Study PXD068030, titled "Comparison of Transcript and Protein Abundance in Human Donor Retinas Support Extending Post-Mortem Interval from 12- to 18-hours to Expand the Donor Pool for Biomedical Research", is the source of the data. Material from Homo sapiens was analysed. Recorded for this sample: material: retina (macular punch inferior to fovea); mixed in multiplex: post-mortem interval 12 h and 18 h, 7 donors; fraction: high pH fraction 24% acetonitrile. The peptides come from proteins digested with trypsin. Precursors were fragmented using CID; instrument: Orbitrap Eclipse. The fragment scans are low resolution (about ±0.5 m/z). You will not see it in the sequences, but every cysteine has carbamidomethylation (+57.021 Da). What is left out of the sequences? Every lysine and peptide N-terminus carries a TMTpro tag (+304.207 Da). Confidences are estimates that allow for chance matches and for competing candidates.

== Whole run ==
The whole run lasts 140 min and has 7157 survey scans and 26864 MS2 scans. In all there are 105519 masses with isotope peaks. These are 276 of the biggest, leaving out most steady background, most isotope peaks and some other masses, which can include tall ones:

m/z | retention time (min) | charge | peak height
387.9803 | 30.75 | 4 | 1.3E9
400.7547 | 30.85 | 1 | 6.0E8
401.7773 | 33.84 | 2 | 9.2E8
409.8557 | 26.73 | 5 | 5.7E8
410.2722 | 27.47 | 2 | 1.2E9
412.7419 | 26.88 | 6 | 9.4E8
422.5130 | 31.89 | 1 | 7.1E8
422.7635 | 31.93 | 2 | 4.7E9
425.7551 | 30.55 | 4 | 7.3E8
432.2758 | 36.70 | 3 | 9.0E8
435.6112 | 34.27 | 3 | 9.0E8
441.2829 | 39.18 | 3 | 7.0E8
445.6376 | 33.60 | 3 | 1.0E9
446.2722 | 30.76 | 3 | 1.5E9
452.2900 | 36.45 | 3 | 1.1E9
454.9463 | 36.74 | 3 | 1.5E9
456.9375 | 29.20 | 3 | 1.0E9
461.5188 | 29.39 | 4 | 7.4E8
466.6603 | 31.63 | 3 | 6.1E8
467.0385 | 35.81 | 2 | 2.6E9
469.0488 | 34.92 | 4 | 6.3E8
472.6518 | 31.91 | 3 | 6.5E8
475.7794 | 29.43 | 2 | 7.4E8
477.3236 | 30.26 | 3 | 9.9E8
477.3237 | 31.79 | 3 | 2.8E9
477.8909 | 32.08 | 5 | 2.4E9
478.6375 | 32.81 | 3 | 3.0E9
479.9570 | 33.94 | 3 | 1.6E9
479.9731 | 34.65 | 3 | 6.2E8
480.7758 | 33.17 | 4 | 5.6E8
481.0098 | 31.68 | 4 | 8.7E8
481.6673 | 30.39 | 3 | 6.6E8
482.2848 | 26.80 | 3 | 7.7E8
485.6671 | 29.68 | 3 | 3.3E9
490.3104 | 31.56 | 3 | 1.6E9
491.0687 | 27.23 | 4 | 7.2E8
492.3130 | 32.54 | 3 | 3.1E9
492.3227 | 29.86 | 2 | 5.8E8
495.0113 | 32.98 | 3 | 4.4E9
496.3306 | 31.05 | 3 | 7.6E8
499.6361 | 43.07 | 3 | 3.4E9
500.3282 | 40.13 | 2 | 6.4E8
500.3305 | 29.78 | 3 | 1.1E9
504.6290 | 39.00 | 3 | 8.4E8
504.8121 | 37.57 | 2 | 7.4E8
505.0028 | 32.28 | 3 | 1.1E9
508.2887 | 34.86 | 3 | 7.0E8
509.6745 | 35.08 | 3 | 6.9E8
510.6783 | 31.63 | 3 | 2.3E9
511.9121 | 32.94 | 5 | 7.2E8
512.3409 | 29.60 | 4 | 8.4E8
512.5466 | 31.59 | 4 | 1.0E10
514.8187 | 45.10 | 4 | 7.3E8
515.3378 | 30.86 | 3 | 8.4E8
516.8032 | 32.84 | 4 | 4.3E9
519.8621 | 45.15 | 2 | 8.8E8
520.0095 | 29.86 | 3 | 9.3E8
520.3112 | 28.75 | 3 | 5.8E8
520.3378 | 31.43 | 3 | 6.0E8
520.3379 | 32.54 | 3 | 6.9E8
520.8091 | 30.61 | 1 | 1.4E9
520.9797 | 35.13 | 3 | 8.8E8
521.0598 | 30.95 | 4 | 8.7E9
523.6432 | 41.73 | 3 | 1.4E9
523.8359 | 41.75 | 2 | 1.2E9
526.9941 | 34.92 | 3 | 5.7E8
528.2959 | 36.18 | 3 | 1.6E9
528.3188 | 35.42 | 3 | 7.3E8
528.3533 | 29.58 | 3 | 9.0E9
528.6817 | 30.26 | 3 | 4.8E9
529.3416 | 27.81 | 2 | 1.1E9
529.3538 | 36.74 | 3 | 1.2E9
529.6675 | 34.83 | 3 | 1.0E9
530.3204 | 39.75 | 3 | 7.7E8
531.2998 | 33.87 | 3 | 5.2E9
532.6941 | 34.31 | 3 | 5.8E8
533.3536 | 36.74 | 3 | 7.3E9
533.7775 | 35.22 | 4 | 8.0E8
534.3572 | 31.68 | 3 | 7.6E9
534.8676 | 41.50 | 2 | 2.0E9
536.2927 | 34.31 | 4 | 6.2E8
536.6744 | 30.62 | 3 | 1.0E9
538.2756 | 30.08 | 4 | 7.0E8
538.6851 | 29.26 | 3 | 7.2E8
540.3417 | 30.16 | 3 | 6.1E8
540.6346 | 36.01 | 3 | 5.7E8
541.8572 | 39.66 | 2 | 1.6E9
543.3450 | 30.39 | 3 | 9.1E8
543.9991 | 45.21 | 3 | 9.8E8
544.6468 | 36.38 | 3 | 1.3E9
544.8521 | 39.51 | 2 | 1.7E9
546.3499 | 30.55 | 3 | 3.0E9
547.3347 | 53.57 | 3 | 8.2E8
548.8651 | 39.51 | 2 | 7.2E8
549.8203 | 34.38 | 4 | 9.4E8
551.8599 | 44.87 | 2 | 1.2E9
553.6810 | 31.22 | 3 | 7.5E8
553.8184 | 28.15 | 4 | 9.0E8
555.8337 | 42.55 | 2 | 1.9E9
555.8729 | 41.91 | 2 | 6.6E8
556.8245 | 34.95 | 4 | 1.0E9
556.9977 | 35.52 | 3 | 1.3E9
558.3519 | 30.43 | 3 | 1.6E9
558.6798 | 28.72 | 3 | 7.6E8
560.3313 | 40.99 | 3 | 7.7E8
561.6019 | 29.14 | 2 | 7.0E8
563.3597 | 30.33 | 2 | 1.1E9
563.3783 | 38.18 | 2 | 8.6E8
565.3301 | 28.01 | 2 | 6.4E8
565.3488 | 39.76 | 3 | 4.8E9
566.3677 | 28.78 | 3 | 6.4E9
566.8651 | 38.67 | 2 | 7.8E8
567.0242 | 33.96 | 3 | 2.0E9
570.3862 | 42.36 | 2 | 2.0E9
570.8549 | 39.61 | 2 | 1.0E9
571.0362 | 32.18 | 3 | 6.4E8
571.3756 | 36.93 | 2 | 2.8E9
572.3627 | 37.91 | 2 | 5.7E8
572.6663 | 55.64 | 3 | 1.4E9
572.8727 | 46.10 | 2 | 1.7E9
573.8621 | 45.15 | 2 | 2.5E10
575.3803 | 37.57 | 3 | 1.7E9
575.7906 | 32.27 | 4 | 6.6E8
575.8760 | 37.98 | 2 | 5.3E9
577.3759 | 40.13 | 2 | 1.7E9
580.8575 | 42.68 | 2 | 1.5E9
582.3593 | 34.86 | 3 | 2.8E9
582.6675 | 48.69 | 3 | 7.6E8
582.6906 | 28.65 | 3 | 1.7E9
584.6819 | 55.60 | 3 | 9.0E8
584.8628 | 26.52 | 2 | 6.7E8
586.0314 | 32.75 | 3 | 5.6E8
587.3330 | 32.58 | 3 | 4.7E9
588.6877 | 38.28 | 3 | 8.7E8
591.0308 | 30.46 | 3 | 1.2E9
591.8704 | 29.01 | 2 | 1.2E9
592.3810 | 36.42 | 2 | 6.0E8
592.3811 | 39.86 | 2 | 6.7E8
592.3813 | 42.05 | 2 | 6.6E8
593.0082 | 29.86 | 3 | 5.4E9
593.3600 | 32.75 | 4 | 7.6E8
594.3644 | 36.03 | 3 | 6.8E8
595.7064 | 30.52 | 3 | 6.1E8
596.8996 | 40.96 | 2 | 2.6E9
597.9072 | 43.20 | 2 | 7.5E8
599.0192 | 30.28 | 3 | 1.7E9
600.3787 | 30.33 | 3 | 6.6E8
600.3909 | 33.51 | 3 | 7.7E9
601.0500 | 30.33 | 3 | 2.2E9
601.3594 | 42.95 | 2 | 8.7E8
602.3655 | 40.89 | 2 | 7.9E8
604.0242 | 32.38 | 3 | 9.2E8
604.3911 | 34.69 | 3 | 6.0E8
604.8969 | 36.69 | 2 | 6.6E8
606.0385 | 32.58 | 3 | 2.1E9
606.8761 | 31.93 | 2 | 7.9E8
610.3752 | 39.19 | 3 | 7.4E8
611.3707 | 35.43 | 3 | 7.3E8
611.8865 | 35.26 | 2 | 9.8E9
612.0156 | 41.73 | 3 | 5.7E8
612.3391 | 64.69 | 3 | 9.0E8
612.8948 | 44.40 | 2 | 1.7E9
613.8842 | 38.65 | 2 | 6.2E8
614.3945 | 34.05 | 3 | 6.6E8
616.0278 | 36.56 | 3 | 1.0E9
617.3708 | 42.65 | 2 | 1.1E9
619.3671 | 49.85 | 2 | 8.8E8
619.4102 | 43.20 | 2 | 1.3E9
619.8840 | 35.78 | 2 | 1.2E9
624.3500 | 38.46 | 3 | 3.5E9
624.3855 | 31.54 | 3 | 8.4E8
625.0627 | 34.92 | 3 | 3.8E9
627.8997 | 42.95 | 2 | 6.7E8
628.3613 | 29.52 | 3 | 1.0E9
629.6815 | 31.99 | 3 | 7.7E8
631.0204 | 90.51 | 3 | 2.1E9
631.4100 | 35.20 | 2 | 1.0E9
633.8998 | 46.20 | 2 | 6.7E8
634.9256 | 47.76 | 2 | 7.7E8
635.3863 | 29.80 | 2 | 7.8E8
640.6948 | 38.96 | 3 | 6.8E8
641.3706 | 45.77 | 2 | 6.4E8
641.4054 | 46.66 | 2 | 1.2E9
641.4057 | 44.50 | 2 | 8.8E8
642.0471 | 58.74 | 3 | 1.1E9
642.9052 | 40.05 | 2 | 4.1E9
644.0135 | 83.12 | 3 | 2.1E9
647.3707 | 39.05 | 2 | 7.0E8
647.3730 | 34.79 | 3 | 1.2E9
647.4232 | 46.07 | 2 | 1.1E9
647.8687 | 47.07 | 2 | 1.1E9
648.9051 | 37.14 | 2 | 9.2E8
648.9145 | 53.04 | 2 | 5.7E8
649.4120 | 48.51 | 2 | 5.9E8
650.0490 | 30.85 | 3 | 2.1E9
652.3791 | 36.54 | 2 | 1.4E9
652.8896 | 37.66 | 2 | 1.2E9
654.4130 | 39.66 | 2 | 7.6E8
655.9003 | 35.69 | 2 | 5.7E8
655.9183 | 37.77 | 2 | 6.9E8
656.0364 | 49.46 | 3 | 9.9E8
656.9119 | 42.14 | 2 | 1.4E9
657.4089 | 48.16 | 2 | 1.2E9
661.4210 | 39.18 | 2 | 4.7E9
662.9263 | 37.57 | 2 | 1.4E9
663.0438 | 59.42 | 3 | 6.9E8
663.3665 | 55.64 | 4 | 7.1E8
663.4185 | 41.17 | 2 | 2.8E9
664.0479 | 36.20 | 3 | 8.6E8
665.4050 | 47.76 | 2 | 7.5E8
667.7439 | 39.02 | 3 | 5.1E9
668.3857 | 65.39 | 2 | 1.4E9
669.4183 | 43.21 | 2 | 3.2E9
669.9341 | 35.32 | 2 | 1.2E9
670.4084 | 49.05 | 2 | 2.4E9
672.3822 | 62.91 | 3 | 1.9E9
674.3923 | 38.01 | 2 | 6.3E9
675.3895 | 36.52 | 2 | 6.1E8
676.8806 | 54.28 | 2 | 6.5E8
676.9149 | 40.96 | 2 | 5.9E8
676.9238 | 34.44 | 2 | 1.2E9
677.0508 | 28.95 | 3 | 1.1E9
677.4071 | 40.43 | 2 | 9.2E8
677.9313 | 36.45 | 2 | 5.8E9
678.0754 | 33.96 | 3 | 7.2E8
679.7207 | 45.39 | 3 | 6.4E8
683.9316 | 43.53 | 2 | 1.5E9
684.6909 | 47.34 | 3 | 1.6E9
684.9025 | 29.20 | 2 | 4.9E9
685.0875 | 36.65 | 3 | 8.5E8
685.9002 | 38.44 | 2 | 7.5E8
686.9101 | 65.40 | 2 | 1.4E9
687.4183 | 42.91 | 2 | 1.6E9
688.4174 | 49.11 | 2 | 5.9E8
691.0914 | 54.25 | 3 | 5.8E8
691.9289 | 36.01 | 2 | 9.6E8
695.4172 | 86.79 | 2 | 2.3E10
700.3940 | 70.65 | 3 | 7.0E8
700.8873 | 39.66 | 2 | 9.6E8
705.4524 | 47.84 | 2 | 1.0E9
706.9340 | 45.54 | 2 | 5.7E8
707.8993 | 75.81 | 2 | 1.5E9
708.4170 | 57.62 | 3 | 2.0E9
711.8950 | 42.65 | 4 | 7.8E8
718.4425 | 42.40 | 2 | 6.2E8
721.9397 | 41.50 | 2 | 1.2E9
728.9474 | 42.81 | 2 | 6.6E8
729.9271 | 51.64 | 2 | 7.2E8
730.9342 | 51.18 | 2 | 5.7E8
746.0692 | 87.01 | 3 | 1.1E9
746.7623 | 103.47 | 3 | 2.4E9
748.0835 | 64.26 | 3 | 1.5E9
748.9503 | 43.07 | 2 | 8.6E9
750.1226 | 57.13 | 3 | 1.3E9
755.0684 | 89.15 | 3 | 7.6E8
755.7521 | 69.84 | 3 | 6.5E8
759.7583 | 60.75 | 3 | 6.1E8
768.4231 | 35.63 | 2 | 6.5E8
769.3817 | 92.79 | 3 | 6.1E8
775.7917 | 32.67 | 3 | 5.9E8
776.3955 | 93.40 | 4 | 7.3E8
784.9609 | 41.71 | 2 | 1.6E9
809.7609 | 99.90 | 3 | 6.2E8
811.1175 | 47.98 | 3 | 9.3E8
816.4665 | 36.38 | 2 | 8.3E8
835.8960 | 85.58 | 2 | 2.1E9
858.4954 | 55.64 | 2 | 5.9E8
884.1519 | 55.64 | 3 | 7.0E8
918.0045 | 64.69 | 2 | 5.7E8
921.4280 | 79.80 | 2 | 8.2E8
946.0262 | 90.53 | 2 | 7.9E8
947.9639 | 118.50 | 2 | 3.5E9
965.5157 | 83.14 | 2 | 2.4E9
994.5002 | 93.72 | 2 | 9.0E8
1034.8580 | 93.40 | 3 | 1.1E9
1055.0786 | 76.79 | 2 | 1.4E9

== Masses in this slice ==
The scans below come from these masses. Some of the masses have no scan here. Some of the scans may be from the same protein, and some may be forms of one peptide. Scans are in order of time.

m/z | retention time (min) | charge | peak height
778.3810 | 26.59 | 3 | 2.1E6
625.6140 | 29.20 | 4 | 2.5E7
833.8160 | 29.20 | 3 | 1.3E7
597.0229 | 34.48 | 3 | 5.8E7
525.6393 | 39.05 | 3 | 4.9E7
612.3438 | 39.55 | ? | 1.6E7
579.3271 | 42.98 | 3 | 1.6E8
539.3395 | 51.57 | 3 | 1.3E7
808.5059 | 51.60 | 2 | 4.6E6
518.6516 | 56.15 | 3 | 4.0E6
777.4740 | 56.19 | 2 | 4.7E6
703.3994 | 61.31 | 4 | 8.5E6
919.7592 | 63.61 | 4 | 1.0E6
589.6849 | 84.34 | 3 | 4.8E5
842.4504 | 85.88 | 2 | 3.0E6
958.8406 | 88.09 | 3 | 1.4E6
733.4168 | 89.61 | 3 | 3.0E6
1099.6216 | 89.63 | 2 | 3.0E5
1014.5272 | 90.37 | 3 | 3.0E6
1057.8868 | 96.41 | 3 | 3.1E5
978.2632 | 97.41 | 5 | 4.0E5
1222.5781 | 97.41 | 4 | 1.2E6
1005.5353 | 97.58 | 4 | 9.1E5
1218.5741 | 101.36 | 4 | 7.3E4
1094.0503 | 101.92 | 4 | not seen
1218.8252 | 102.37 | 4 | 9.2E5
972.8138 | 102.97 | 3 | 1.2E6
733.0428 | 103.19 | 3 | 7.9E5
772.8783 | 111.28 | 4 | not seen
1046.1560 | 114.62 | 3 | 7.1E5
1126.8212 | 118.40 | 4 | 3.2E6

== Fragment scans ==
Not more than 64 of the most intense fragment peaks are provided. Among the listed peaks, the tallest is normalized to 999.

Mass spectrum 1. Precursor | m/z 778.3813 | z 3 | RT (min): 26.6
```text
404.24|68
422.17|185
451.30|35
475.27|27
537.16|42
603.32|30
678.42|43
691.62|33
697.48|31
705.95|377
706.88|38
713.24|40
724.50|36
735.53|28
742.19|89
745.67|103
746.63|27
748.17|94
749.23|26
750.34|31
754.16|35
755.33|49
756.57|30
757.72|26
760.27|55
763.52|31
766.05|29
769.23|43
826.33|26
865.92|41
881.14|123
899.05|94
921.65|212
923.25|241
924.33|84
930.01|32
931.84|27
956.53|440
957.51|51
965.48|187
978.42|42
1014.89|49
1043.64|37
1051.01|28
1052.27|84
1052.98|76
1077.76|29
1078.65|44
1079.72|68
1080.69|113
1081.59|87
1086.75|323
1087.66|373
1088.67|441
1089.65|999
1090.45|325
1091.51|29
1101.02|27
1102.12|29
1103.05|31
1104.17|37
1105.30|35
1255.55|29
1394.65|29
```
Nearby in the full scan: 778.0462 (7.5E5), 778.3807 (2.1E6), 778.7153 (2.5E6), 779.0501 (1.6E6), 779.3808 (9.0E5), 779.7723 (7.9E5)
Annotation: y(3) +SCR (422.17); y(4) +D (537.16); y(6) +CE (826.33); y(7) +P (923.25); y(8) 2+ +K (678.42); y(9) 2+ +Q (742.19); y(11) 2+ +CS (865.92); y(12) 2+ +Q (930.01); y(13) 2+ +A (965.48); b(1) +V (404.24); b(2) +A (475.27); b(3) +Q (603.32); b(4) +C (763.52); b(6) +SQ (978.42); b(7) 2+ +K (705.95); b(10) 2+ +PCE (899.05); b(11) 2+ +D (956.53); b(8)-H2O 2+ (745.67); y(7) isotope (924.33)
Sequence: VAQCSQKPCEDSCR (confidence 99%)

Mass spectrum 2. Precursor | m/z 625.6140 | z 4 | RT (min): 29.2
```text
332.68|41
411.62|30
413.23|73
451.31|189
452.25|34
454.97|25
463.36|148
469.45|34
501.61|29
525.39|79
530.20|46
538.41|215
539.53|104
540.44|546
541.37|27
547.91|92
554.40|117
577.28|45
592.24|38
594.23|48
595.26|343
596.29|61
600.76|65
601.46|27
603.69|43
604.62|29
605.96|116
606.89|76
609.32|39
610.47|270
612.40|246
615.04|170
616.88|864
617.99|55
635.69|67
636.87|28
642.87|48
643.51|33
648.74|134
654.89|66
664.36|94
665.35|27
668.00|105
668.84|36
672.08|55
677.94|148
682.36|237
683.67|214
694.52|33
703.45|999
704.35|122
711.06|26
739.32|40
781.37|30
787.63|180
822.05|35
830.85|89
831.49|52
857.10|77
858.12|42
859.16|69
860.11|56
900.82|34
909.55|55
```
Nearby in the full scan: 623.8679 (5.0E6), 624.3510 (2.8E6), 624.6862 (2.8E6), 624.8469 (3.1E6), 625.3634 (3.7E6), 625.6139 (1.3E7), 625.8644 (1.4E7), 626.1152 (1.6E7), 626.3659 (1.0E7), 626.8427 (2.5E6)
Annotation: y(1) +K (451.31); y(2) +S (538.41); y(3) +G (595.26); y(4) +S (682.36); y(8) 2+ (547.91); y(12) 2+ (711.06); b(2) +AS (463.36); b(5) 2+ +PSK (540.44); b(8) 2+ +PAS (668.00); b(9) 2+ +A (703.45); b(11) 2+ +PA (787.63); b(12) 2+ +S (830.85); y(4)-H2O (664.36); y(1) isotope (452.25); y(3) isotope (596.29)
Sequence: ASPSKPASAPASR[Deamidated]SGSK (confidence 90%)

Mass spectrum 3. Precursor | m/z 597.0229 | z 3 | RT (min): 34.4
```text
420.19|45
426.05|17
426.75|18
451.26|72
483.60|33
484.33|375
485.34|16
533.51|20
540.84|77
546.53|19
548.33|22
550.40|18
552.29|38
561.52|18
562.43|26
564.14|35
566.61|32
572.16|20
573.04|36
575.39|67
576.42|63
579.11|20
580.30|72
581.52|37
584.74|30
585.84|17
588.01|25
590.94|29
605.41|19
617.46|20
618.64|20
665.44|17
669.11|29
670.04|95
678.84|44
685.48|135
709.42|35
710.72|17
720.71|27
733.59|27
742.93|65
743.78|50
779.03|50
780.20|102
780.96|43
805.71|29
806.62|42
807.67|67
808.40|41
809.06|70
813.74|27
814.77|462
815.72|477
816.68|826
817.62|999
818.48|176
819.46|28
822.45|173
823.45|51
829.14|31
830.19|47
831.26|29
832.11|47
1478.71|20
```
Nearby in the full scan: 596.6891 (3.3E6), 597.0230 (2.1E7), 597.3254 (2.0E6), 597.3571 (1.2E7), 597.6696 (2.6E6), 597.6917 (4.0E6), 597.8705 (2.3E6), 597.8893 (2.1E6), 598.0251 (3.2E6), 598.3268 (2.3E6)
Annotation: y(1) +K (451.26); y(2) +E (580.30); y(3) +E (709.42); y(4) +L (822.45); y(6) 2+ +KD (685.48); b(1) +D (420.19); b(3) 2+ +KD (484.33); b(4) 2+ +L (540.84); b(6) 2+ +EE (670.04); y(4) isotope (823.45)
Sequence: DKDLEEK (confidence 99%)

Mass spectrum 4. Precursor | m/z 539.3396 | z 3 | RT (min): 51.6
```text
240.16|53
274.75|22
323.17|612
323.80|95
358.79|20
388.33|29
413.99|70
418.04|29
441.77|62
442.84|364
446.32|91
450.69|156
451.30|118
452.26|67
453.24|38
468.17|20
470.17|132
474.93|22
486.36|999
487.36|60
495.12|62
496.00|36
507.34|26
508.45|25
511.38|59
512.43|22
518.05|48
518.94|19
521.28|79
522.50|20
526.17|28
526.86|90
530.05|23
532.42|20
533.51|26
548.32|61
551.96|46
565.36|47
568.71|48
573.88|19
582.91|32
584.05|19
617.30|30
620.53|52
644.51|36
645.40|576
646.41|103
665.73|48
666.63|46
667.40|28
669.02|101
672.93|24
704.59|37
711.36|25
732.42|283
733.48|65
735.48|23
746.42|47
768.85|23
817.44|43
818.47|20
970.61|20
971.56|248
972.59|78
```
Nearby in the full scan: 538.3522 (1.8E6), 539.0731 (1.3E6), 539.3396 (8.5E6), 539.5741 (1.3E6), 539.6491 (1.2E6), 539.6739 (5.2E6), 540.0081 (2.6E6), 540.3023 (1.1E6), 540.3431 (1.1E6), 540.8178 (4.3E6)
Annotation: y(1) +K (451.30); y(2) +P (548.32); y(3) +P (645.40); y(3) 2+ (323.17); y(6) 2+ +PAA (442.84); b(5) (732.42); b(7) 2+ +PA (450.69); b(8) +A (971.56); b(8) 2+ (486.36); y(3) isotope (646.41); b(5) isotope (733.48); b(8) isotope (972.59)
Sequence: ASGLVPAAPPK (confidence 99%)

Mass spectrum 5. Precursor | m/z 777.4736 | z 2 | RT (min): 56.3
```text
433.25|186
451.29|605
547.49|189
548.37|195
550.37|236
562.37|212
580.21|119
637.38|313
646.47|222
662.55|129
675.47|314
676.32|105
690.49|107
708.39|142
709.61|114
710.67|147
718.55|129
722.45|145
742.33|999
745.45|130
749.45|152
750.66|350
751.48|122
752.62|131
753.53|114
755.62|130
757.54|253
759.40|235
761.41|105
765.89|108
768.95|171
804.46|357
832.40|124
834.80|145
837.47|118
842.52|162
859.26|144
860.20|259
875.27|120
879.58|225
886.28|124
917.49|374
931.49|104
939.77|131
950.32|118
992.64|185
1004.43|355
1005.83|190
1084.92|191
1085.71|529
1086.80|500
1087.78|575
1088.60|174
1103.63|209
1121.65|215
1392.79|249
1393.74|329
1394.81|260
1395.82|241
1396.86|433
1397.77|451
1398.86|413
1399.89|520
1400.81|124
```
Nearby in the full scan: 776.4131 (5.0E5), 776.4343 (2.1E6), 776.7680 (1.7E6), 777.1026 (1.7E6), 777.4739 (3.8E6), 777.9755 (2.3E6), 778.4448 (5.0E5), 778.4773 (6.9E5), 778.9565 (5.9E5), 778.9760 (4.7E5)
Annotation: y(1) +K (451.29); y(2) +V (550.37); y(3) +S (637.38); y(4) +L (750.66); y(5) +E (879.58); y(6) +L (992.64); y(7) +E (1121.65); b(1) +Q (433.25); b(2) +E (562.37); b(3) +L (675.47); b(4) +E (804.46); b(5) +L (917.49); b(6) +S (1004.43); b(7) +V (1103.63); b(3) isotope (676.32); y(4) isotope (751.48)
Sequence: QELELSVK (confidence 99%)

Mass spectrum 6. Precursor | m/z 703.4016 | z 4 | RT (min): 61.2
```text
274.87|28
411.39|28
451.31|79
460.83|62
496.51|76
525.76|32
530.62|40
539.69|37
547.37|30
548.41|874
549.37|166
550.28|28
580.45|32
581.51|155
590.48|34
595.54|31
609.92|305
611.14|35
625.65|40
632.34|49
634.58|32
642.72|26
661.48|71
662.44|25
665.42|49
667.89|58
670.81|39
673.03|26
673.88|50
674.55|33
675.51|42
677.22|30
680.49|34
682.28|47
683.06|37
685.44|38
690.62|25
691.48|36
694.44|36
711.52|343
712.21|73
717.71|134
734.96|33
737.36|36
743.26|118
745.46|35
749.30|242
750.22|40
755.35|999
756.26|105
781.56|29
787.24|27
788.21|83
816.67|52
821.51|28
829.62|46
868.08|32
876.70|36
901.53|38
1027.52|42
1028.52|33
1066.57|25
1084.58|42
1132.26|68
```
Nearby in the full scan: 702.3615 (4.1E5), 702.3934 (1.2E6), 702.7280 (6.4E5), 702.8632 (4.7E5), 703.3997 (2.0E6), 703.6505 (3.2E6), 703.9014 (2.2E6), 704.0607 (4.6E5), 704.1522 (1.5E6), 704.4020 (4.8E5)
Annotation: nothing assigned
Sequence: no confident match

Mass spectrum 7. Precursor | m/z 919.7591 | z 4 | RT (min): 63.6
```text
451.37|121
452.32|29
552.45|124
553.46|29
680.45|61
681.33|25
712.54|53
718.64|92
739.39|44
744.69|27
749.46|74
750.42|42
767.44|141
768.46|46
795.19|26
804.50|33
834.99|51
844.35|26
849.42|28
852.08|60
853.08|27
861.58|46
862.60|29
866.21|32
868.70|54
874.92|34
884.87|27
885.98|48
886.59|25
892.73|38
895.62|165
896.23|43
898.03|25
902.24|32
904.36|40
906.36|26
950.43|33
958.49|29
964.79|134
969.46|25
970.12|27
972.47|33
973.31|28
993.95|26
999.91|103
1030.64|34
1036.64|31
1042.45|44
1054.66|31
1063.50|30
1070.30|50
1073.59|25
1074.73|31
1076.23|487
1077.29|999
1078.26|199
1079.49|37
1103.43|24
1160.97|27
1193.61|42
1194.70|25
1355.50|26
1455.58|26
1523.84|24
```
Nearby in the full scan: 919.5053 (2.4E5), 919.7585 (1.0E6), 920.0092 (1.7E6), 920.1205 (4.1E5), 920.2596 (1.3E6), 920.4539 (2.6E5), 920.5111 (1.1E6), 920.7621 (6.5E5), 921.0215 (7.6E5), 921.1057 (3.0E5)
Annotation: y(1) +K (451.37); y(2) +T (552.45); y(3) +Q (680.45); y(4) +S (767.44); y(7) +SSI (1054.66); y(12) (1523.84); b(5) (849.42); b(8) +TEN (1193.61); b(14) 2+ (1077.29); y(4)-H2O (749.46); y(7)-H2O (1036.64); y(1) isotope (452.32); y(2) isotope (553.46); y(3) isotope (681.33); y(4) isotope (768.46); b(8) isotope (1194.70)
Sequence: SQESLTENPSETLKPATSISSISQTK (confidence 90%)

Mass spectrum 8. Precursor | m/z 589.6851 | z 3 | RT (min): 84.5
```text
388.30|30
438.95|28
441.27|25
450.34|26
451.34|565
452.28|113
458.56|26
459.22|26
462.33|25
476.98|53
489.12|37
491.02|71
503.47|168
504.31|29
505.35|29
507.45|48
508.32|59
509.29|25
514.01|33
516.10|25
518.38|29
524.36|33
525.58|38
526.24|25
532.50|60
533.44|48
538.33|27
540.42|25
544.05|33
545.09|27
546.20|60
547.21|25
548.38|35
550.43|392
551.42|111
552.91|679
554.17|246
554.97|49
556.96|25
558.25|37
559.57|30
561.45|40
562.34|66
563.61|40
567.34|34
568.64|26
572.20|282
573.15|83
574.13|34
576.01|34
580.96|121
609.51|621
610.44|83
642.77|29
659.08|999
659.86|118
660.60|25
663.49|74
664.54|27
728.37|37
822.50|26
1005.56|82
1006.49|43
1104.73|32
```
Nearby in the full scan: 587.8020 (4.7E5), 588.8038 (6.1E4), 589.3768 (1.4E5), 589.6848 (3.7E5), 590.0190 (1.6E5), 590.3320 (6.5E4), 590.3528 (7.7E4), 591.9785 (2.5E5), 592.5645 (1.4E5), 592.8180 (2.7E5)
Annotation: y(1) +K (451.34); y(2) +V (550.43); y(3) +L (663.49); b(6) (1005.56); b(7) +V (1104.73); b(7) 2+ (552.91); b(8) 2+ +L (609.51); b(9) 2+ +V (659.08); a(2) (505.35); y(1) isotope (452.28); y(2) isotope (551.42); y(3) isotope (664.54); b(6) isotope (1006.49)
Sequence: DLDDLEVLVK (confidence 99%)

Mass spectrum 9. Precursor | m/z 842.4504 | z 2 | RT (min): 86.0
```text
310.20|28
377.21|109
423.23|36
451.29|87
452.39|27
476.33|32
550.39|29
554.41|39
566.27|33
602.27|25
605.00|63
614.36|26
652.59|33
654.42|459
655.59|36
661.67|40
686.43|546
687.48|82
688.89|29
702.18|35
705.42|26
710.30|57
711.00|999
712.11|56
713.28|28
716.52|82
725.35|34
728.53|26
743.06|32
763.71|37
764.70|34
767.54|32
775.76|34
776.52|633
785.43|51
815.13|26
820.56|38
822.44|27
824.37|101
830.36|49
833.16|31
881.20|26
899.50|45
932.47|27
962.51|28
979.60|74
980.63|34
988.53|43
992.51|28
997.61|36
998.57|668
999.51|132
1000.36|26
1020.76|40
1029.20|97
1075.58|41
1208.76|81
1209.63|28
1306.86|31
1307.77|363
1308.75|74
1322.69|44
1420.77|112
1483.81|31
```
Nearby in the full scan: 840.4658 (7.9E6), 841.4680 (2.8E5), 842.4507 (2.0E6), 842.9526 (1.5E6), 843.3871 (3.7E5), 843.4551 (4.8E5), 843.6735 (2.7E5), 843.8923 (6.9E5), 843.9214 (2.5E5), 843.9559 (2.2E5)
Annotation: y(3) +LMN (377.21); y(4) +V (476.33); y(6) +PL (686.43); y(7) +V (785.43); b(5) (899.50); b(6) +V (998.57); b(8) +PL (1208.76); b(9) +V (1307.77); b(10) +L (1420.77); y(6) isotope (687.48); b(6) isotope (999.51); b(8) isotope (1209.63); b(9) isotope (1308.75)
Sequence: TYNTDVPLVLMN (confidence 85%)

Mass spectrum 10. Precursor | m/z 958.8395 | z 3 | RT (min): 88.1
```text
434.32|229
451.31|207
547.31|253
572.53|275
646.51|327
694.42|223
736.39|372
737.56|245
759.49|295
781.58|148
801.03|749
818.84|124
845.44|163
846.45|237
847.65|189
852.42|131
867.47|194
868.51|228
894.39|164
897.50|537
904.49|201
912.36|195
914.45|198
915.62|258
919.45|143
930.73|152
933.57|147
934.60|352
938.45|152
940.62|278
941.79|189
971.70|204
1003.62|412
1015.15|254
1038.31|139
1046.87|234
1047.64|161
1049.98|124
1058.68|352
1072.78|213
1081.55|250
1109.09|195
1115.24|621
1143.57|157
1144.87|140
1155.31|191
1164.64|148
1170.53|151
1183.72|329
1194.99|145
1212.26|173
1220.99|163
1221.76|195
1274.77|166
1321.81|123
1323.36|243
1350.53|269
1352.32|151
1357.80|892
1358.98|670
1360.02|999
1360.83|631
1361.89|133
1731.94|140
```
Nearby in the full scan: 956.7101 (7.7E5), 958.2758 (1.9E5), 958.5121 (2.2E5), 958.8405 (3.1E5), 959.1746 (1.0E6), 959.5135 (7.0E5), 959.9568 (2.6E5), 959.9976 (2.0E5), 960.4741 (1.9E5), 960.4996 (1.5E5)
Annotation: y(4) (867.47); y(6) +FE (1143.57); y(10) 2+ (801.03); y(13) 2+ +PED (971.70); y(14) 2+ +S (1015.15); y(15) 2+ +S (1058.68); y(16) 2+ +L (1115.24); y(17) 2+ +V (1164.64); y(18) 2+ +L (1220.99); b(1) +E (434.32); b(2) +L (547.31); b(3) +V (646.51); b(4) +L (759.49); b(5) +S (846.45); b(6) +S (933.57); b(9) +PED (1274.77); b(10) 2+ +L (694.42); b(13) +TQD (1731.94); y(18)-H2O 2+ (1212.26); b(6)-H2O (915.62)
Sequence: ELVLSSPEDLTQDFEEMKR (confidence 99%)

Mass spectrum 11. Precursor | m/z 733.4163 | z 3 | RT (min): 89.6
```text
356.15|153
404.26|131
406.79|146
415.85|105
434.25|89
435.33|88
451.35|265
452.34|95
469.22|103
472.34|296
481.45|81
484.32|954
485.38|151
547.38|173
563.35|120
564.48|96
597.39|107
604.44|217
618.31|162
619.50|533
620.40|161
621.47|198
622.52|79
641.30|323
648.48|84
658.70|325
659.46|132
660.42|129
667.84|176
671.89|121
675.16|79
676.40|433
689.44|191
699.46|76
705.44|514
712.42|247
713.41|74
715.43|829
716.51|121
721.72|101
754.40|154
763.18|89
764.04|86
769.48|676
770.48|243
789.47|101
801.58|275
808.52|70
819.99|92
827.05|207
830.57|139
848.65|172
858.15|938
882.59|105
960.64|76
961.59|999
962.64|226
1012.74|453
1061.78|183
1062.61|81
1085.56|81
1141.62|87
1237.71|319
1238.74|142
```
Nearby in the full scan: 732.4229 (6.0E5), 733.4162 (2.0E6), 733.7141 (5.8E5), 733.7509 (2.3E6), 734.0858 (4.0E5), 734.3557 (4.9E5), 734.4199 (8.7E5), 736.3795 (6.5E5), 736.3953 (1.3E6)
Annotation: y(4) (484.32); y(5) +L (597.39); y(6) +D (712.42); y(7) +G (769.48); y(8) +L (882.59); y(11) +PEE (1237.71); y(11) 2+ (619.50); b(2) +NQ (547.38); b(6) (961.59); b(9) 2+ +PEE (658.70); b(10) 2+ +L (715.43); b(12) 2+ +GD (801.58); b(13) 2+ +L (858.15); b(16) 2+ +PLV (1012.74); b(5)-H2O (830.57); y(4) isotope (485.38); y(6) isotope (713.41); y(7) isotope (770.48); b(6) isotope (962.64); y(11) isotope (1238.74)
Sequence: NQLSTLPEELGDLPLVR (confidence 99%)

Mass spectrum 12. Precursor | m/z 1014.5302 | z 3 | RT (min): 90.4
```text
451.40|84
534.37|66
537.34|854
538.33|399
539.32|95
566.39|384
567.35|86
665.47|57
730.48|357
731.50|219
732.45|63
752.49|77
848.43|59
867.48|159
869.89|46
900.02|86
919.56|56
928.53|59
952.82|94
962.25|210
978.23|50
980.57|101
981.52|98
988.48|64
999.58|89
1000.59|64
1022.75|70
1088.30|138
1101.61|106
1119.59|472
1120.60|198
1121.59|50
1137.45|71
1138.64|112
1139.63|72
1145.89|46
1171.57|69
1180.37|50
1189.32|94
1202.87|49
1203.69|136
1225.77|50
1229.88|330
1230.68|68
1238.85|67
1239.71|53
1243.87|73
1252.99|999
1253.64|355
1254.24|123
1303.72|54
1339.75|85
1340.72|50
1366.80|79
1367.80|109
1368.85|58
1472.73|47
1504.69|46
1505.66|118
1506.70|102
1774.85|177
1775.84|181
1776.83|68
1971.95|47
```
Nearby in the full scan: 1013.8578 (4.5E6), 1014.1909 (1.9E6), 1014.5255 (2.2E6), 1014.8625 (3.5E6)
Annotation: y(1) +K (451.40); y(2) +D (566.39); y(3) +V (665.47); y(4) +S (752.49); y(5) +D (867.48); y(6) +I (980.57); y(8) +SA (1138.64); y(9) +S (1225.77); y(14) 2+ (869.89); y(16) 2+ +PS (962.25); b(5) (848.43); b(6) +A (919.56); b(8) +SL (1119.59); b(10) +PS (1303.72); b(16) 2+ (952.82); b(19) 2+ +SAI (1088.30); b(21) 2+ +DS (1189.32); b(22) 2+ +V (1238.85); b(7)-H2O (988.48); b(8)-H2O (1101.61); b(15)-H2O 2+ (900.02); b(18)-H2O 2+ (1022.75); b(22)-H2O 2+ (1229.88); y(2) isotope (567.35); y(8) isotope (1139.63)
Sequence: VEEGEASLPSPAMTLSSAIDSVDK (confidence 99%)

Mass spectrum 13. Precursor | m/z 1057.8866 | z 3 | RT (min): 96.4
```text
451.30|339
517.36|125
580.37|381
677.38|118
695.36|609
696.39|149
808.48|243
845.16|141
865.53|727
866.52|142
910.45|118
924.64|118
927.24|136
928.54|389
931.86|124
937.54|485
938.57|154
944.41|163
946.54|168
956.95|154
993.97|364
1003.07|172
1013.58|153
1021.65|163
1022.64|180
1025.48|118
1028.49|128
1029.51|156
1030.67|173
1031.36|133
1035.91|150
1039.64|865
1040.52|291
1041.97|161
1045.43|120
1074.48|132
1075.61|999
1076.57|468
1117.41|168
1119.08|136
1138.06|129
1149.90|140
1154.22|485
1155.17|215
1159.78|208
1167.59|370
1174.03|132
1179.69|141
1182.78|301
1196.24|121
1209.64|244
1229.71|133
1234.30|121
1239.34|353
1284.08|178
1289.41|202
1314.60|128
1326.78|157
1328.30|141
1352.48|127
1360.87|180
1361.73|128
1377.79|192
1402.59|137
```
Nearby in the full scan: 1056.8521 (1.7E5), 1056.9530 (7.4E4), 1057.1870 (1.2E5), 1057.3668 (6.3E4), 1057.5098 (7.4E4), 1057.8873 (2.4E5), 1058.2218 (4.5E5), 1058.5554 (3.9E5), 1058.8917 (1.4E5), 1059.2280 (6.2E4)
Annotation: y(1) +K (451.30); y(2) +E (580.37); y(3) +D (695.36); y(4) +I (808.48); y(5) +E (937.54); y(7) +TE (1167.59); y(14) 2+ (956.95); y(18) 2+ (1154.22); y(22) 2+ (1328.30); y(23) 2+ +V (1377.79); b(2) +LV (517.36); b(6) (865.53); b(8) +PL (1075.61); b(16) 2+ (946.54); b(17) 2+ +L (1003.07); b(20) 2+ +TEE (1182.78); b(21) 2+ +I (1239.34); y(3)-H2O (677.38); b(17)-H2O 2+ (993.97); y(3) isotope (696.39); b(6) isotope (866.52); y(5) isotope (938.57); b(8) isotope (1076.57)
Sequence: LVGSGFPLPSSDLDDSLTEEIDEK (confidence 90%)

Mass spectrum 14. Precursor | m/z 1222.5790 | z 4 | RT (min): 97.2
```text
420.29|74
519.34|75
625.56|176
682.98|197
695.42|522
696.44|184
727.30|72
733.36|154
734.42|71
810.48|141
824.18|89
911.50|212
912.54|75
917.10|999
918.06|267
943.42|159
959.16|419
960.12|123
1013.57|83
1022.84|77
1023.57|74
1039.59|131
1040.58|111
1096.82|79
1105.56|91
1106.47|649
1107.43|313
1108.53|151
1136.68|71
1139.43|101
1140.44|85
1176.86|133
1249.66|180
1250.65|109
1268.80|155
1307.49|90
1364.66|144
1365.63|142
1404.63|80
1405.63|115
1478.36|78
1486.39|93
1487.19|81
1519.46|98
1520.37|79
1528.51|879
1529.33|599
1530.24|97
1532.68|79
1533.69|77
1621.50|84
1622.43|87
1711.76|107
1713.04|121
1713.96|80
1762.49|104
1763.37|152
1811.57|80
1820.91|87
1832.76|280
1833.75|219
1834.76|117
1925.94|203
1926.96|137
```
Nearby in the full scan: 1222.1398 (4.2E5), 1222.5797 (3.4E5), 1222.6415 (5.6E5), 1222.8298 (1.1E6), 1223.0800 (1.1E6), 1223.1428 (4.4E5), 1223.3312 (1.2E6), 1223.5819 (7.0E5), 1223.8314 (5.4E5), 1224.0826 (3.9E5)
Annotation: y(3) +PFK (695.42); y(4) +D (810.48); y(5) +T (911.50); y(6) +Q (1039.59); y(8) +PI (1249.66); y(8) 2+ (625.56); y(9) +D (1364.66); y(9) 2+ (682.98); y(14) 2+ (959.16); y(16) 2+ +FQ (1096.82); y(17) 2+ +C (1176.86); y(19) 2+ +NF (1307.49); y(23) 2+ (1528.51); y(24) 2+ +W (1621.50); b(5) (943.42); b(6) +Y (1106.47); b(9) +PNS (1404.63); b(10) +Q (1532.68); b(12) +NW (1832.76); b(12) 2+ (917.10); b(18) 2+ (1268.80); b(21) 2+ +CFQ (1486.39); b(25) 2+ (1713.04); b(26) 2+ +V (1762.49); y(3) isotope (696.44); y(5) isotope (912.54); b(6) isotope (1107.43); y(8) isotope (1250.65); y(9) isotope (1365.63); b(10) isotope (1533.69); b(12) isotope (1833.75)
Sequence: M[Oxidation]AYQEYPNSQNWPEDTNFCFQPEQVVDPIQTDPFK (confidence 99%)

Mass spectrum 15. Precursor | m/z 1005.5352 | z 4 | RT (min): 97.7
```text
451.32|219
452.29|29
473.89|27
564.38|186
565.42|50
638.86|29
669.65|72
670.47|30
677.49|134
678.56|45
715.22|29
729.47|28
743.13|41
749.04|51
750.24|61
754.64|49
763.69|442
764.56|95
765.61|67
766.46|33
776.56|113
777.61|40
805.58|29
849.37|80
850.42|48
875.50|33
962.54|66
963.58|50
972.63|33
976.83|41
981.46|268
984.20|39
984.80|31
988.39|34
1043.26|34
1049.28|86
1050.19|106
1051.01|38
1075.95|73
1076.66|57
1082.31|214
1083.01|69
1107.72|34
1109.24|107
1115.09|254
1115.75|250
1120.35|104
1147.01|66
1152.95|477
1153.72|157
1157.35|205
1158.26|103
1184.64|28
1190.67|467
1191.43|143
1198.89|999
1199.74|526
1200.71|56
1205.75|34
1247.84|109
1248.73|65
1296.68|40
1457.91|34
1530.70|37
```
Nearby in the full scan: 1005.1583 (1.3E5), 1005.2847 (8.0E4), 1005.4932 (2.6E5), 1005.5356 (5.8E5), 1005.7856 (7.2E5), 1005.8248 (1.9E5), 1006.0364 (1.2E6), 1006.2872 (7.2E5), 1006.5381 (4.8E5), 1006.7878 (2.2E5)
Annotation: y(1) +K (451.32); y(2) +I (564.38); y(3) +L (677.49); y(4) +V (776.56); y(5) +V (875.50); y(11) 2+ (763.69); y(16) 2+ (1205.75); b(14) 2+ (1050.19); b(15) 2+ +D (1107.72); b(17) 2+ +VT[Phospho] (1247.84); b(21) 2+ (1457.91); b(17)-H3PO4 2+ (1198.89); prec-H3PO4 4+ (981.46); y(1) isotope (452.29); y(2) isotope (565.42); y(3) isotope (678.56); y(4) isotope (777.61)
Sequence: DMSPLSETEMALGKDVT[Phospho]PPPETEVVLIK (confidence 75%) or DMS[Phospho]PLSETEMALGKDVTPPPETEVVLIK (confidence 5%)
The fragments leave the site open.

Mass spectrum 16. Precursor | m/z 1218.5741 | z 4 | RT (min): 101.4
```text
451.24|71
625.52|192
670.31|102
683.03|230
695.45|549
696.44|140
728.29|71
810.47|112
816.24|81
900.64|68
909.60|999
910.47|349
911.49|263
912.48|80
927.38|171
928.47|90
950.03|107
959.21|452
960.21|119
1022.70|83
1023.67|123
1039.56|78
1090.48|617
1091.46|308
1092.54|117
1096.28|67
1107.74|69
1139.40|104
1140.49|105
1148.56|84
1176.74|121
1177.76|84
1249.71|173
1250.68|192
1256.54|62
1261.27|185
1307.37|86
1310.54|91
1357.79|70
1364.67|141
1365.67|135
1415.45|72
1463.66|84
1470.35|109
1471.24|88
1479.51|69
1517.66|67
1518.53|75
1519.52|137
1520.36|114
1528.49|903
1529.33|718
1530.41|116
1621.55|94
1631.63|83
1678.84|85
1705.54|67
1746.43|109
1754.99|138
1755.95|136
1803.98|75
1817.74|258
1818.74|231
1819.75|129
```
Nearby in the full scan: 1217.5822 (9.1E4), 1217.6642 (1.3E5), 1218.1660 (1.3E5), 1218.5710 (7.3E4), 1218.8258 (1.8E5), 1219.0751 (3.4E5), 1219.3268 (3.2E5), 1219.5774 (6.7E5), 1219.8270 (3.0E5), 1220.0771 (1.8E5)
Relative to scan 14, this peptide measures about 16.02 Da lighter. The peaks in common include scan 14's y(8) 2+, y(9), y(9) 2+, y(14) 2+, y(17) 2+, y(19) 2+, y(23) 2+ and y(24) 2+. Moved by the same mass: that scan's b(5) to 927.38, b(6) to 1090.48.
Annotation: y(1) +K (451.24); y(3) +PF (695.45); y(4) +D (810.47); y(5) +T (911.49); y(6) +Q (1039.56); y(8) +PI (1249.71); y(8) 2+ (625.52); y(9) +D (1364.67); y(9) 2+ (683.03); y(10) +V (1463.66); y(14) 2+ (959.21); y(17) 2+ +CFQ (1176.74); y(19) 2+ +NF (1307.37); y(20) 2+ +T (1357.79); y(21) 2+ +D (1415.45); y(22) 2+ +E (1479.51); y(23) 2+ +P (1528.49); y(24) 2+ +W (1621.55); b(3) +MAY (670.31); b(5) +QE (927.38); b(6) +Y (1090.48); b(22)-H2O 2+ (1517.66); y(3) isotope (696.44); y(5) isotope (912.48); b(5) isotope (928.47); b(6) isotope (1091.46); y(9) isotope (1365.67)
Sequence: MAYQEYPNSQNWPEDTNFCFQPEQVVDPIQTDPFK (confidence 99%)

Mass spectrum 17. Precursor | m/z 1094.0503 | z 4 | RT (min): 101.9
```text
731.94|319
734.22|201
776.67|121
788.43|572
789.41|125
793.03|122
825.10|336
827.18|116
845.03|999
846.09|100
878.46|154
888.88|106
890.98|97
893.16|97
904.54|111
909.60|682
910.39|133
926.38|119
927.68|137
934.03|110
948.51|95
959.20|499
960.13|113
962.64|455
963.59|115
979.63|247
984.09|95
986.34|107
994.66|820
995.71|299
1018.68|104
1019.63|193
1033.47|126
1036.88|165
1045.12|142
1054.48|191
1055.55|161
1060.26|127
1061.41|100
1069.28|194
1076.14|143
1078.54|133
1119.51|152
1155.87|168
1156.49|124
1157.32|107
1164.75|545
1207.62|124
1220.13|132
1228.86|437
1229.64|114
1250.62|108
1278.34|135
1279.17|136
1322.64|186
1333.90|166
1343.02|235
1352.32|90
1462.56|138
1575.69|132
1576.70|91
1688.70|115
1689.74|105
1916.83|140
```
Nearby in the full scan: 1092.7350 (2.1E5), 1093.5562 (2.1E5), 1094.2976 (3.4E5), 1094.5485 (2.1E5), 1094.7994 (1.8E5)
Annotation: y(10) (1119.51); y(12) 2+ +PK (825.10); y(15) 2+ +PNQ (994.66); y(17) 3+ +PD (734.22); y(18) 2+ +Q (1164.75); y(19) 2+ +Q (1228.86); y(20) 2+ +V (1278.34); y(21) 2+ +E (1343.02); b(9) (1462.56); b(9) 2+ (731.94); b(10) +L (1575.69); b(10) 2+ (788.43); b(11) +L (1688.70); b(11) 2+ (845.03); b(12) 2+ +E (909.60); b(13) +V (1916.83); b(13) 2+ (959.20); b(10) isotope (1576.70); b(11) isotope (1689.74)
Sequence: EFFVDDFEELLEVQQPDPNQPKPEGAQM[Oxidation]LAMR as its M+1 isotope (confidence 60%) or EFFVDDFEELLEVQQPDPNQPKPEGAQMLAM[Oxidation]R as its M+1 isotope (confidence 25%)
The fragments leave the site open.

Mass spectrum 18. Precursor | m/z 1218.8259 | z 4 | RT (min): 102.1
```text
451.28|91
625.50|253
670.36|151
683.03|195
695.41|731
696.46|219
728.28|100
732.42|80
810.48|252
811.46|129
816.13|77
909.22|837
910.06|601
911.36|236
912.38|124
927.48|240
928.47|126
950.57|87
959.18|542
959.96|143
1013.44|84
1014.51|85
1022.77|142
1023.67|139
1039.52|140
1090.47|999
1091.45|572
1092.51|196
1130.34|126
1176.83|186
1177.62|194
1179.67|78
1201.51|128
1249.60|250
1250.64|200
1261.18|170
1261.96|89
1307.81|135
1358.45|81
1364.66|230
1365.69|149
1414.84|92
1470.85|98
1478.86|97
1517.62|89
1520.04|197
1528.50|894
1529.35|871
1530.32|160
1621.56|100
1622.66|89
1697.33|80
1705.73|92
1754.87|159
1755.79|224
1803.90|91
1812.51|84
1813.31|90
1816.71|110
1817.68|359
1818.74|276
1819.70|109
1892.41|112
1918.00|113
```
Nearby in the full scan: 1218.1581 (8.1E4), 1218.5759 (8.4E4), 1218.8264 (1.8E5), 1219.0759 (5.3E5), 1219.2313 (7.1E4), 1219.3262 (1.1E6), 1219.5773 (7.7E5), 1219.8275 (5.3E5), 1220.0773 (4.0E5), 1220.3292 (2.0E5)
Annotation: y(1) +K (451.28); y(3) +PF (695.41); y(4) +D (810.48); y(5) +T (911.36); y(6) +Q (1039.52); y(8) +PI (1249.60); y(8) 2+ (625.50); y(9) +D (1364.66); y(9) 2+ (683.03); y(10) 2+ +V (732.42); y(14) 2+ (959.18); y(17) 2+ +CFQ (1176.83); y(23) 2+ (1528.50); y(24) 2+ +W (1621.56); b(3) +MAY (670.36); b(5) +QE (927.48); b(6) +Y (1090.47); b(10) (1517.62); b(11) 2+ +N (816.13); b(12) +W (1817.68); b(18) 2+ (1261.18); b(21) 2+ +CFQ (1478.86); b(25) 2+ (1705.73); b(26) 2+ +V (1754.87); b(27) 2+ +D (1812.51); y(22)-H2O 2+ (1470.85); b(12) 2+ or b(5)-H2O (909.22); y(3) isotope (696.46); y(4) isotope (811.46); y(5) isotope (912.38); b(5) isotope (928.47); b(6) isotope (1091.45); y(8) isotope (1250.64); y(9) isotope (1365.69); b(12) isotope (1818.74)
Sequence: MAYQEYPN[Deamidated]SQNWPEDTNFCFQPEQVVDPIQTDPFK (confidence 25%) or MAYQEYPNSQNWPEDTN[Deamidated]FCFQPEQVVDPIQTDPFK (confidence 20%) or MAYQEYPNSQNWPEDTNFCFQPEQ[Deamidated]VVDPIQTDPFK (confidence 10%) or MAYQEYPNSQN[Deamidated]WPEDTNFCFQPEQVVDPIQTDPFK (confidence 10%)
The fragments leave the site open.

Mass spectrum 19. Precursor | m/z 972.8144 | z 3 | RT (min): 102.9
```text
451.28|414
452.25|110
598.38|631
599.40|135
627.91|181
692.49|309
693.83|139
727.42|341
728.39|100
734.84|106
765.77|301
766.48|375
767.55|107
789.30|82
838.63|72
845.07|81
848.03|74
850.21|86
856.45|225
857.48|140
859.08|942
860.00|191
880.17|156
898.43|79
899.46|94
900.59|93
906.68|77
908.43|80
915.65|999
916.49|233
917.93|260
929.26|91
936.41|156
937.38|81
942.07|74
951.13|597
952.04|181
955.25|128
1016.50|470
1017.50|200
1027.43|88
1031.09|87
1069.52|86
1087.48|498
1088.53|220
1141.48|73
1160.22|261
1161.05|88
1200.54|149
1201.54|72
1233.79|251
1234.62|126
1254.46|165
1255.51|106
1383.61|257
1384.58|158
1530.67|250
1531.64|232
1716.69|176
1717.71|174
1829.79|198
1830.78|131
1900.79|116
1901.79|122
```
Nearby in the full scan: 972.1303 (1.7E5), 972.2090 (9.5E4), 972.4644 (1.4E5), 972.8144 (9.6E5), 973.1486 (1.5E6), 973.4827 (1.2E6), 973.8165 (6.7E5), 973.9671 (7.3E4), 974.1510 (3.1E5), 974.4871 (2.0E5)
Annotation: y(1) +K (451.28); y(2) +F (598.38); y(3) +E (727.42); y(4) +E (856.45); y(5) +C (1016.50); y(6) +A (1087.48); y(7) +L (1200.54); y(8) 2+ +W (693.83); b(5) (898.43); b(6) +E (1027.43); b(7) +N (1141.48); b(8) +L (1254.46); b(8) 2+ (627.91); b(9) +E (1383.61); b(9) 2+ (692.49); b(10) +F (1530.67); b(10) 2+ (765.77); b(11) +W (1716.69); b(11) 2+ (859.08); b(12) +L (1829.79); b(12) 2+ (915.65); b(13) +A (1900.79); b(13) 2+ (951.13); b(14) 2+ +C (1031.09); b(16) 2+ +EE (1160.22); b(17) 2+ +F (1233.79); y(6)-H2O (1069.52); y(12)-H2O 2+ (936.41); b(12)-H2O 2+ (906.68); b(13)-H2O 2+ (942.07); y(1) isotope (452.25); y(2) isotope (599.40); y(3) isotope (728.39); y(4) isotope (857.48); y(5) isotope (1017.50); y(6) isotope (1088.53); y(7) isotope (1201.54); b(8) isotope (1255.51); b(9) isotope (1384.58); b(10) isotope (1531.64); b(11) isotope (1717.71); b(12) isotope (1830.78); b(13) isotope (1901.79)
Sequence: TEFSEENLEFWLACEEFK (confidence 99%)

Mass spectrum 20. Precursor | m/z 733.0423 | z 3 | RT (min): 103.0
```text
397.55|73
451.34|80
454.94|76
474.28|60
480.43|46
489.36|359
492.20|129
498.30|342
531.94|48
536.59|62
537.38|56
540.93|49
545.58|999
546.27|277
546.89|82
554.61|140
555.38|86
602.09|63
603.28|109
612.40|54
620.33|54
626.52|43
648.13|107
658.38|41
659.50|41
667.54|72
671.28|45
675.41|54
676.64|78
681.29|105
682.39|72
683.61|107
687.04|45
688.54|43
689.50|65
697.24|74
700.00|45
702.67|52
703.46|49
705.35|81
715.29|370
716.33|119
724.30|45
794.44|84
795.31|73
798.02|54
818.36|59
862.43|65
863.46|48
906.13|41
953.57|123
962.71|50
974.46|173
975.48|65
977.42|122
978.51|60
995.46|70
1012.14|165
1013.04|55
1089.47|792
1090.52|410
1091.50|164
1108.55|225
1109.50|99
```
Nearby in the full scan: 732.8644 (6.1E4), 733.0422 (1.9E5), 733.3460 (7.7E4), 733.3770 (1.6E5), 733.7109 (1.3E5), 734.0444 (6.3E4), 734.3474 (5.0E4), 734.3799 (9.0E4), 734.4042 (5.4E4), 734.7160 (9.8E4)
Annotation: y(4) (474.28); y(5) +E (603.28); y(9) (1089.47); y(9) 2+ (545.58); b(3) +NN[Deamidated]F (681.29); b(4) +L (794.44); b(6) +NS (995.46); b(6) 2+ (498.30); b(7) +L (1108.55); b(12) 2+ (862.43); b(15) 2+ +SLV (1012.14); y(8)-H2O (974.46); b(6)-H2O (977.42); b(14)-H2O 2+ (953.57); y(8)-H2O isotope (975.48); y(9) isotope (1090.52); b(7) isotope (1109.50)
Sequence: NN[Deamidated]FLNSLPEEMESLVR (confidence 50%) or N[Deamidated]NFLNSLPEEMESLVR (confidence 35%)
The fragments leave the site open.

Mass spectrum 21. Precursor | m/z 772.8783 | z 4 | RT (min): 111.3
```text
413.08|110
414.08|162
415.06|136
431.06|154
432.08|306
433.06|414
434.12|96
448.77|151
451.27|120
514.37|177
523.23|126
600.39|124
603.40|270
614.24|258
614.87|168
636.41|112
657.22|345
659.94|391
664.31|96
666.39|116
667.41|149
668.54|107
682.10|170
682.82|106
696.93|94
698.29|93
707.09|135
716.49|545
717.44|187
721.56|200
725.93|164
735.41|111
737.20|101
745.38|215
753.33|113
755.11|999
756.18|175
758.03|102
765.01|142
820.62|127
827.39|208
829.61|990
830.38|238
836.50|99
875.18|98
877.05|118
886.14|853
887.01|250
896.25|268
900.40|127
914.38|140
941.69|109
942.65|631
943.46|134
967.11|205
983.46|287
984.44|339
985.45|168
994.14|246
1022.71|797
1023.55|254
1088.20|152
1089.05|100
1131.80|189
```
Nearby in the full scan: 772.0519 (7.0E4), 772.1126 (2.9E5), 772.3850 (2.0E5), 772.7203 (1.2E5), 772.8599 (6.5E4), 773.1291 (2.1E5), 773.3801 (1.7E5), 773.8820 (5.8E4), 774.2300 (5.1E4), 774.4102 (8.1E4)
Annotation: y(11) 2+ (657.22); y(12) 2+ +E (721.56); y(13) 2+ +S (765.01); y(14) 2+ +E (829.61); y(15) 2+ +L (886.14); y(16) 2+ +L (942.65); y(17) 2+ +C (1022.71); y(18) 2+ +M (1088.20); y(19) 2+ +S (1131.80); y(19) 3+ (755.11); b(3) +EYT (698.29); b(4) +E (827.39); b(5) +S (914.38); b(8) 2+ +MCL (659.94); b(9) 2+ +L (716.49)
Sequence: EYTESMCLLESELEAQLGEFHLR (confidence 99%)

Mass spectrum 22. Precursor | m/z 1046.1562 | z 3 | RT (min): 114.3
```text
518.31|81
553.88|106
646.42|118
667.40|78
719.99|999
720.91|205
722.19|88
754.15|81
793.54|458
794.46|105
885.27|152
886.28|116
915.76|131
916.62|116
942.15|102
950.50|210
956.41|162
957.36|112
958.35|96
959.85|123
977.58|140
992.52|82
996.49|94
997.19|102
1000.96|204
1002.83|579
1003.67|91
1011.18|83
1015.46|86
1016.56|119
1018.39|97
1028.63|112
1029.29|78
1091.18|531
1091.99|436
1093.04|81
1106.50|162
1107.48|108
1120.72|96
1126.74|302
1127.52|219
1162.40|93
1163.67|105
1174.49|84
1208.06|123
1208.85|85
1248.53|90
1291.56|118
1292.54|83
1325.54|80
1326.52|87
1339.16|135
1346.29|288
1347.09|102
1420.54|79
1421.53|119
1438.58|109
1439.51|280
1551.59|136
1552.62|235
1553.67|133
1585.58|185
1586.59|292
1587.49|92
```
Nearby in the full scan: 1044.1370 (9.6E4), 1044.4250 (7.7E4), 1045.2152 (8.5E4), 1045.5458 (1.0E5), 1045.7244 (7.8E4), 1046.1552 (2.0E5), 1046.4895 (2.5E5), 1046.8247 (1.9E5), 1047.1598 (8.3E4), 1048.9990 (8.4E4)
Annotation: y(5) (722.19); y(6) +Y (885.27); y(7) +A (956.41); y(11) (1325.54); y(13) +PE (1551.59); b(9) (1106.50); b(11) +GQ (1291.56); b(12) 2+ +F (719.99); b(13) +F (1585.58); b(13) 2+ (793.54); b(16) 2+ +PEA (942.15); b(17) 2+ +A (977.58); b(19) 2+ +QV (1091.18); b(20) 2+ +A (1126.74); b(21) 2+ +Y (1208.06); b(12)-H2O (1420.54); b(12)-NH3 (1421.53); b(12) or b(24) 2+ (1438.58); y(7) isotope (957.36); b(9) isotope (1107.48); b(11) isotope (1292.54)
Sequence: LSGGDDDAAGQFFPEAAQVAYQM[Oxidation]WEL (confidence 85%)

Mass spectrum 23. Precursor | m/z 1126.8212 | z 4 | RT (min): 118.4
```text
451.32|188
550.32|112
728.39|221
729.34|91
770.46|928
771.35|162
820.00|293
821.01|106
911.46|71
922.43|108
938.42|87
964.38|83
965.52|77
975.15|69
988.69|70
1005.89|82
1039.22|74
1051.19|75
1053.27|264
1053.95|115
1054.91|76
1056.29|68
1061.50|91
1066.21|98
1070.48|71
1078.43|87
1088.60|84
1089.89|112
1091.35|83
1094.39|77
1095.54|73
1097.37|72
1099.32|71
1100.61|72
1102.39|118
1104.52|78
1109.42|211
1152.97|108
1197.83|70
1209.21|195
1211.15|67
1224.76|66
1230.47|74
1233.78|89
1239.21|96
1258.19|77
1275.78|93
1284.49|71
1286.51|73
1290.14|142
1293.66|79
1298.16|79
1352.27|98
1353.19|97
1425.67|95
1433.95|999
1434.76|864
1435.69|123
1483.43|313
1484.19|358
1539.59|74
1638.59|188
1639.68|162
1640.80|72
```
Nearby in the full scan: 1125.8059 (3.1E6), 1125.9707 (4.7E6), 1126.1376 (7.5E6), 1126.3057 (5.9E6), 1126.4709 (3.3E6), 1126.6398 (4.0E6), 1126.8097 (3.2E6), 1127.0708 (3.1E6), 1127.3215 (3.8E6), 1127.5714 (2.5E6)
Annotation: y(1) +K (451.32); y(2) +V (550.32); y(6) (964.38); y(10) (1434.76); y(15) 2+ (1005.89); y(19) 2+ (1233.78); y(23) 2+ (1433.95); y(24) 2+ +V (1483.43); b(3) +EFF (728.39); b(5) +PL (938.42); b(11) (1539.59); b(11) 2+ (770.46); b(12) 2+ +V (820.00); b(21) 2+ (1298.16); y(19)-H2O 2+ (1224.76); b(3) isotope (729.34); y(10) isotope (1435.69)
Sequence: EFFPLDESGNVVPSDTNILDTWAAM[Oxidation]EELVDEGLVK (confidence 90%)

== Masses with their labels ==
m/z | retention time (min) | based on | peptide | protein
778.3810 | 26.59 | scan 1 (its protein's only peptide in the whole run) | VAQCSQKPCEDSCR | VWF (rests on one peptide)
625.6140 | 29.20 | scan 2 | ASPSKPASAPASR[Deamidated]SGSK | MAP4
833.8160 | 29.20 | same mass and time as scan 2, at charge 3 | ASPSKPASAPASR[Deamidated]SGSK | MAP4
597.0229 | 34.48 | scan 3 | DKDLEEK | MAP1A
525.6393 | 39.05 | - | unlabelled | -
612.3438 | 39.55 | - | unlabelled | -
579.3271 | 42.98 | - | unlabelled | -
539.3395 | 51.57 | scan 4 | ASGLVPAAPPK | MAP4
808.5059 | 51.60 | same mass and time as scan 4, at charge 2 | ASGLVPAAPPK | MAP4
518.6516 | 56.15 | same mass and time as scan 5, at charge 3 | QELELSVK | UGP2
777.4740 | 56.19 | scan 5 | QELELSVK | UGP2
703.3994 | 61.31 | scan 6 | unlabelled | -
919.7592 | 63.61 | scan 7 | SQESLTENPSETLKPATSISSISQTK | NBEA
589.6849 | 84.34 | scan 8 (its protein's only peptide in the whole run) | DLDDLEVLVK | PRPF40B (rests on one peptide)
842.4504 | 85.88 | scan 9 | TYNTDVPLVLMN | UGP2
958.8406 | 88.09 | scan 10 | ELVLSSPEDLTQDFEEMKR | MAP1A
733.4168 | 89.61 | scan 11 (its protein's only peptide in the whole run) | NQLSTLPEELGDLPLVR | LRCH4 (rests on one peptide)
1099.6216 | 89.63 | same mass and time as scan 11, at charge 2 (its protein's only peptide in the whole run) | NQLSTLPEELGDLPLVR | LRCH4 (rests on one peptide)
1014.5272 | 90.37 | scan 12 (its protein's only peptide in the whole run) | VEEGEASLPSPAMTLSSAIDSVDK | KIAA1191 (rests on one peptide)
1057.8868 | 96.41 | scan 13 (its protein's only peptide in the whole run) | LVGSGFPLPSSDLDDSLTEEIDEK | MSANTD4 (rests on one peptide)
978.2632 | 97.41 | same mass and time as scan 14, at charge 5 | M[Oxidation]AYQEYPNSQNWPEDTNFCFQPEQVVDPIQTDPFK | MAP4
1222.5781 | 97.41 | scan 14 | M[Oxidation]AYQEYPNSQNWPEDTNFCFQPEQVVDPIQTDPFK | MAP4
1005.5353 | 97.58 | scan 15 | DMSPLSETEMALGKDVT[Phospho]PPPETEVVLIK (site uncertain) | MAP4
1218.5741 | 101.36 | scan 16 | MAYQEYPNSQNWPEDTNFCFQPEQVVDPIQTDPFK | MAP4
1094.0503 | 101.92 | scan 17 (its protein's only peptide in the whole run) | EFFVDDFEELLEVQQPDPNQPKPEGAQM[Oxidation]LAMR as its M+1 isotope (site uncertain) | DIP2C (rests on one peptide)
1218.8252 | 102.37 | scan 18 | MAYQEYPN[Deamidated]SQNWPEDTNFCFQPEQVVDPIQTDPFK (only a guess) | MAP4, if the peptide is right
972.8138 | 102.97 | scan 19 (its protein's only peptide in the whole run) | TEFSEENLEFWLACEEFK | RGS16 (or a close relative) (rests on one peptide)
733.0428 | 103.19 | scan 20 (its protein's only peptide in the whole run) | NN[Deamidated]FLNSLPEEMESLVR (site uncertain) | LRRC40 (rests on one peptide)
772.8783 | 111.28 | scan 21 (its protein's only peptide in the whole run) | EYTESMCLLESELEAQLGEFHLR | RIPOR1 (rests on one peptide)
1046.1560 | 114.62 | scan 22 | LSGGDDDAAGQFFPEAAQVAYQM[Oxidation]WEL | ANXA6
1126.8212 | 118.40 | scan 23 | EFFPLDESGNVVPSDTNILDTWAAM[Oxidation]EELVDEGLVK | AKR1B1

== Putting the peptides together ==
- Scans 2, 4, 14, 15 and 16: 4 peptides of Microtubule-associated protein 4 (MAP4, P27816). These scans cover residues 108-142, 505-532, 744-754 and 786-802 of its 1152 residues. Scan 18 may belong here too.
- Scans 3 and 10: 2 peptides of Microtubule-associated protein 1A (MAP1A, P78559). These scans cover residues 522-540 and 1433-1439 of its 2803 residues.
- Scans 5 and 9: 2 peptides of UTP--glucose-1-phosphate uridylyltransferase (UGP2, Q16851). These scans cover residues 26-33 and 152-163 of its 508 residues.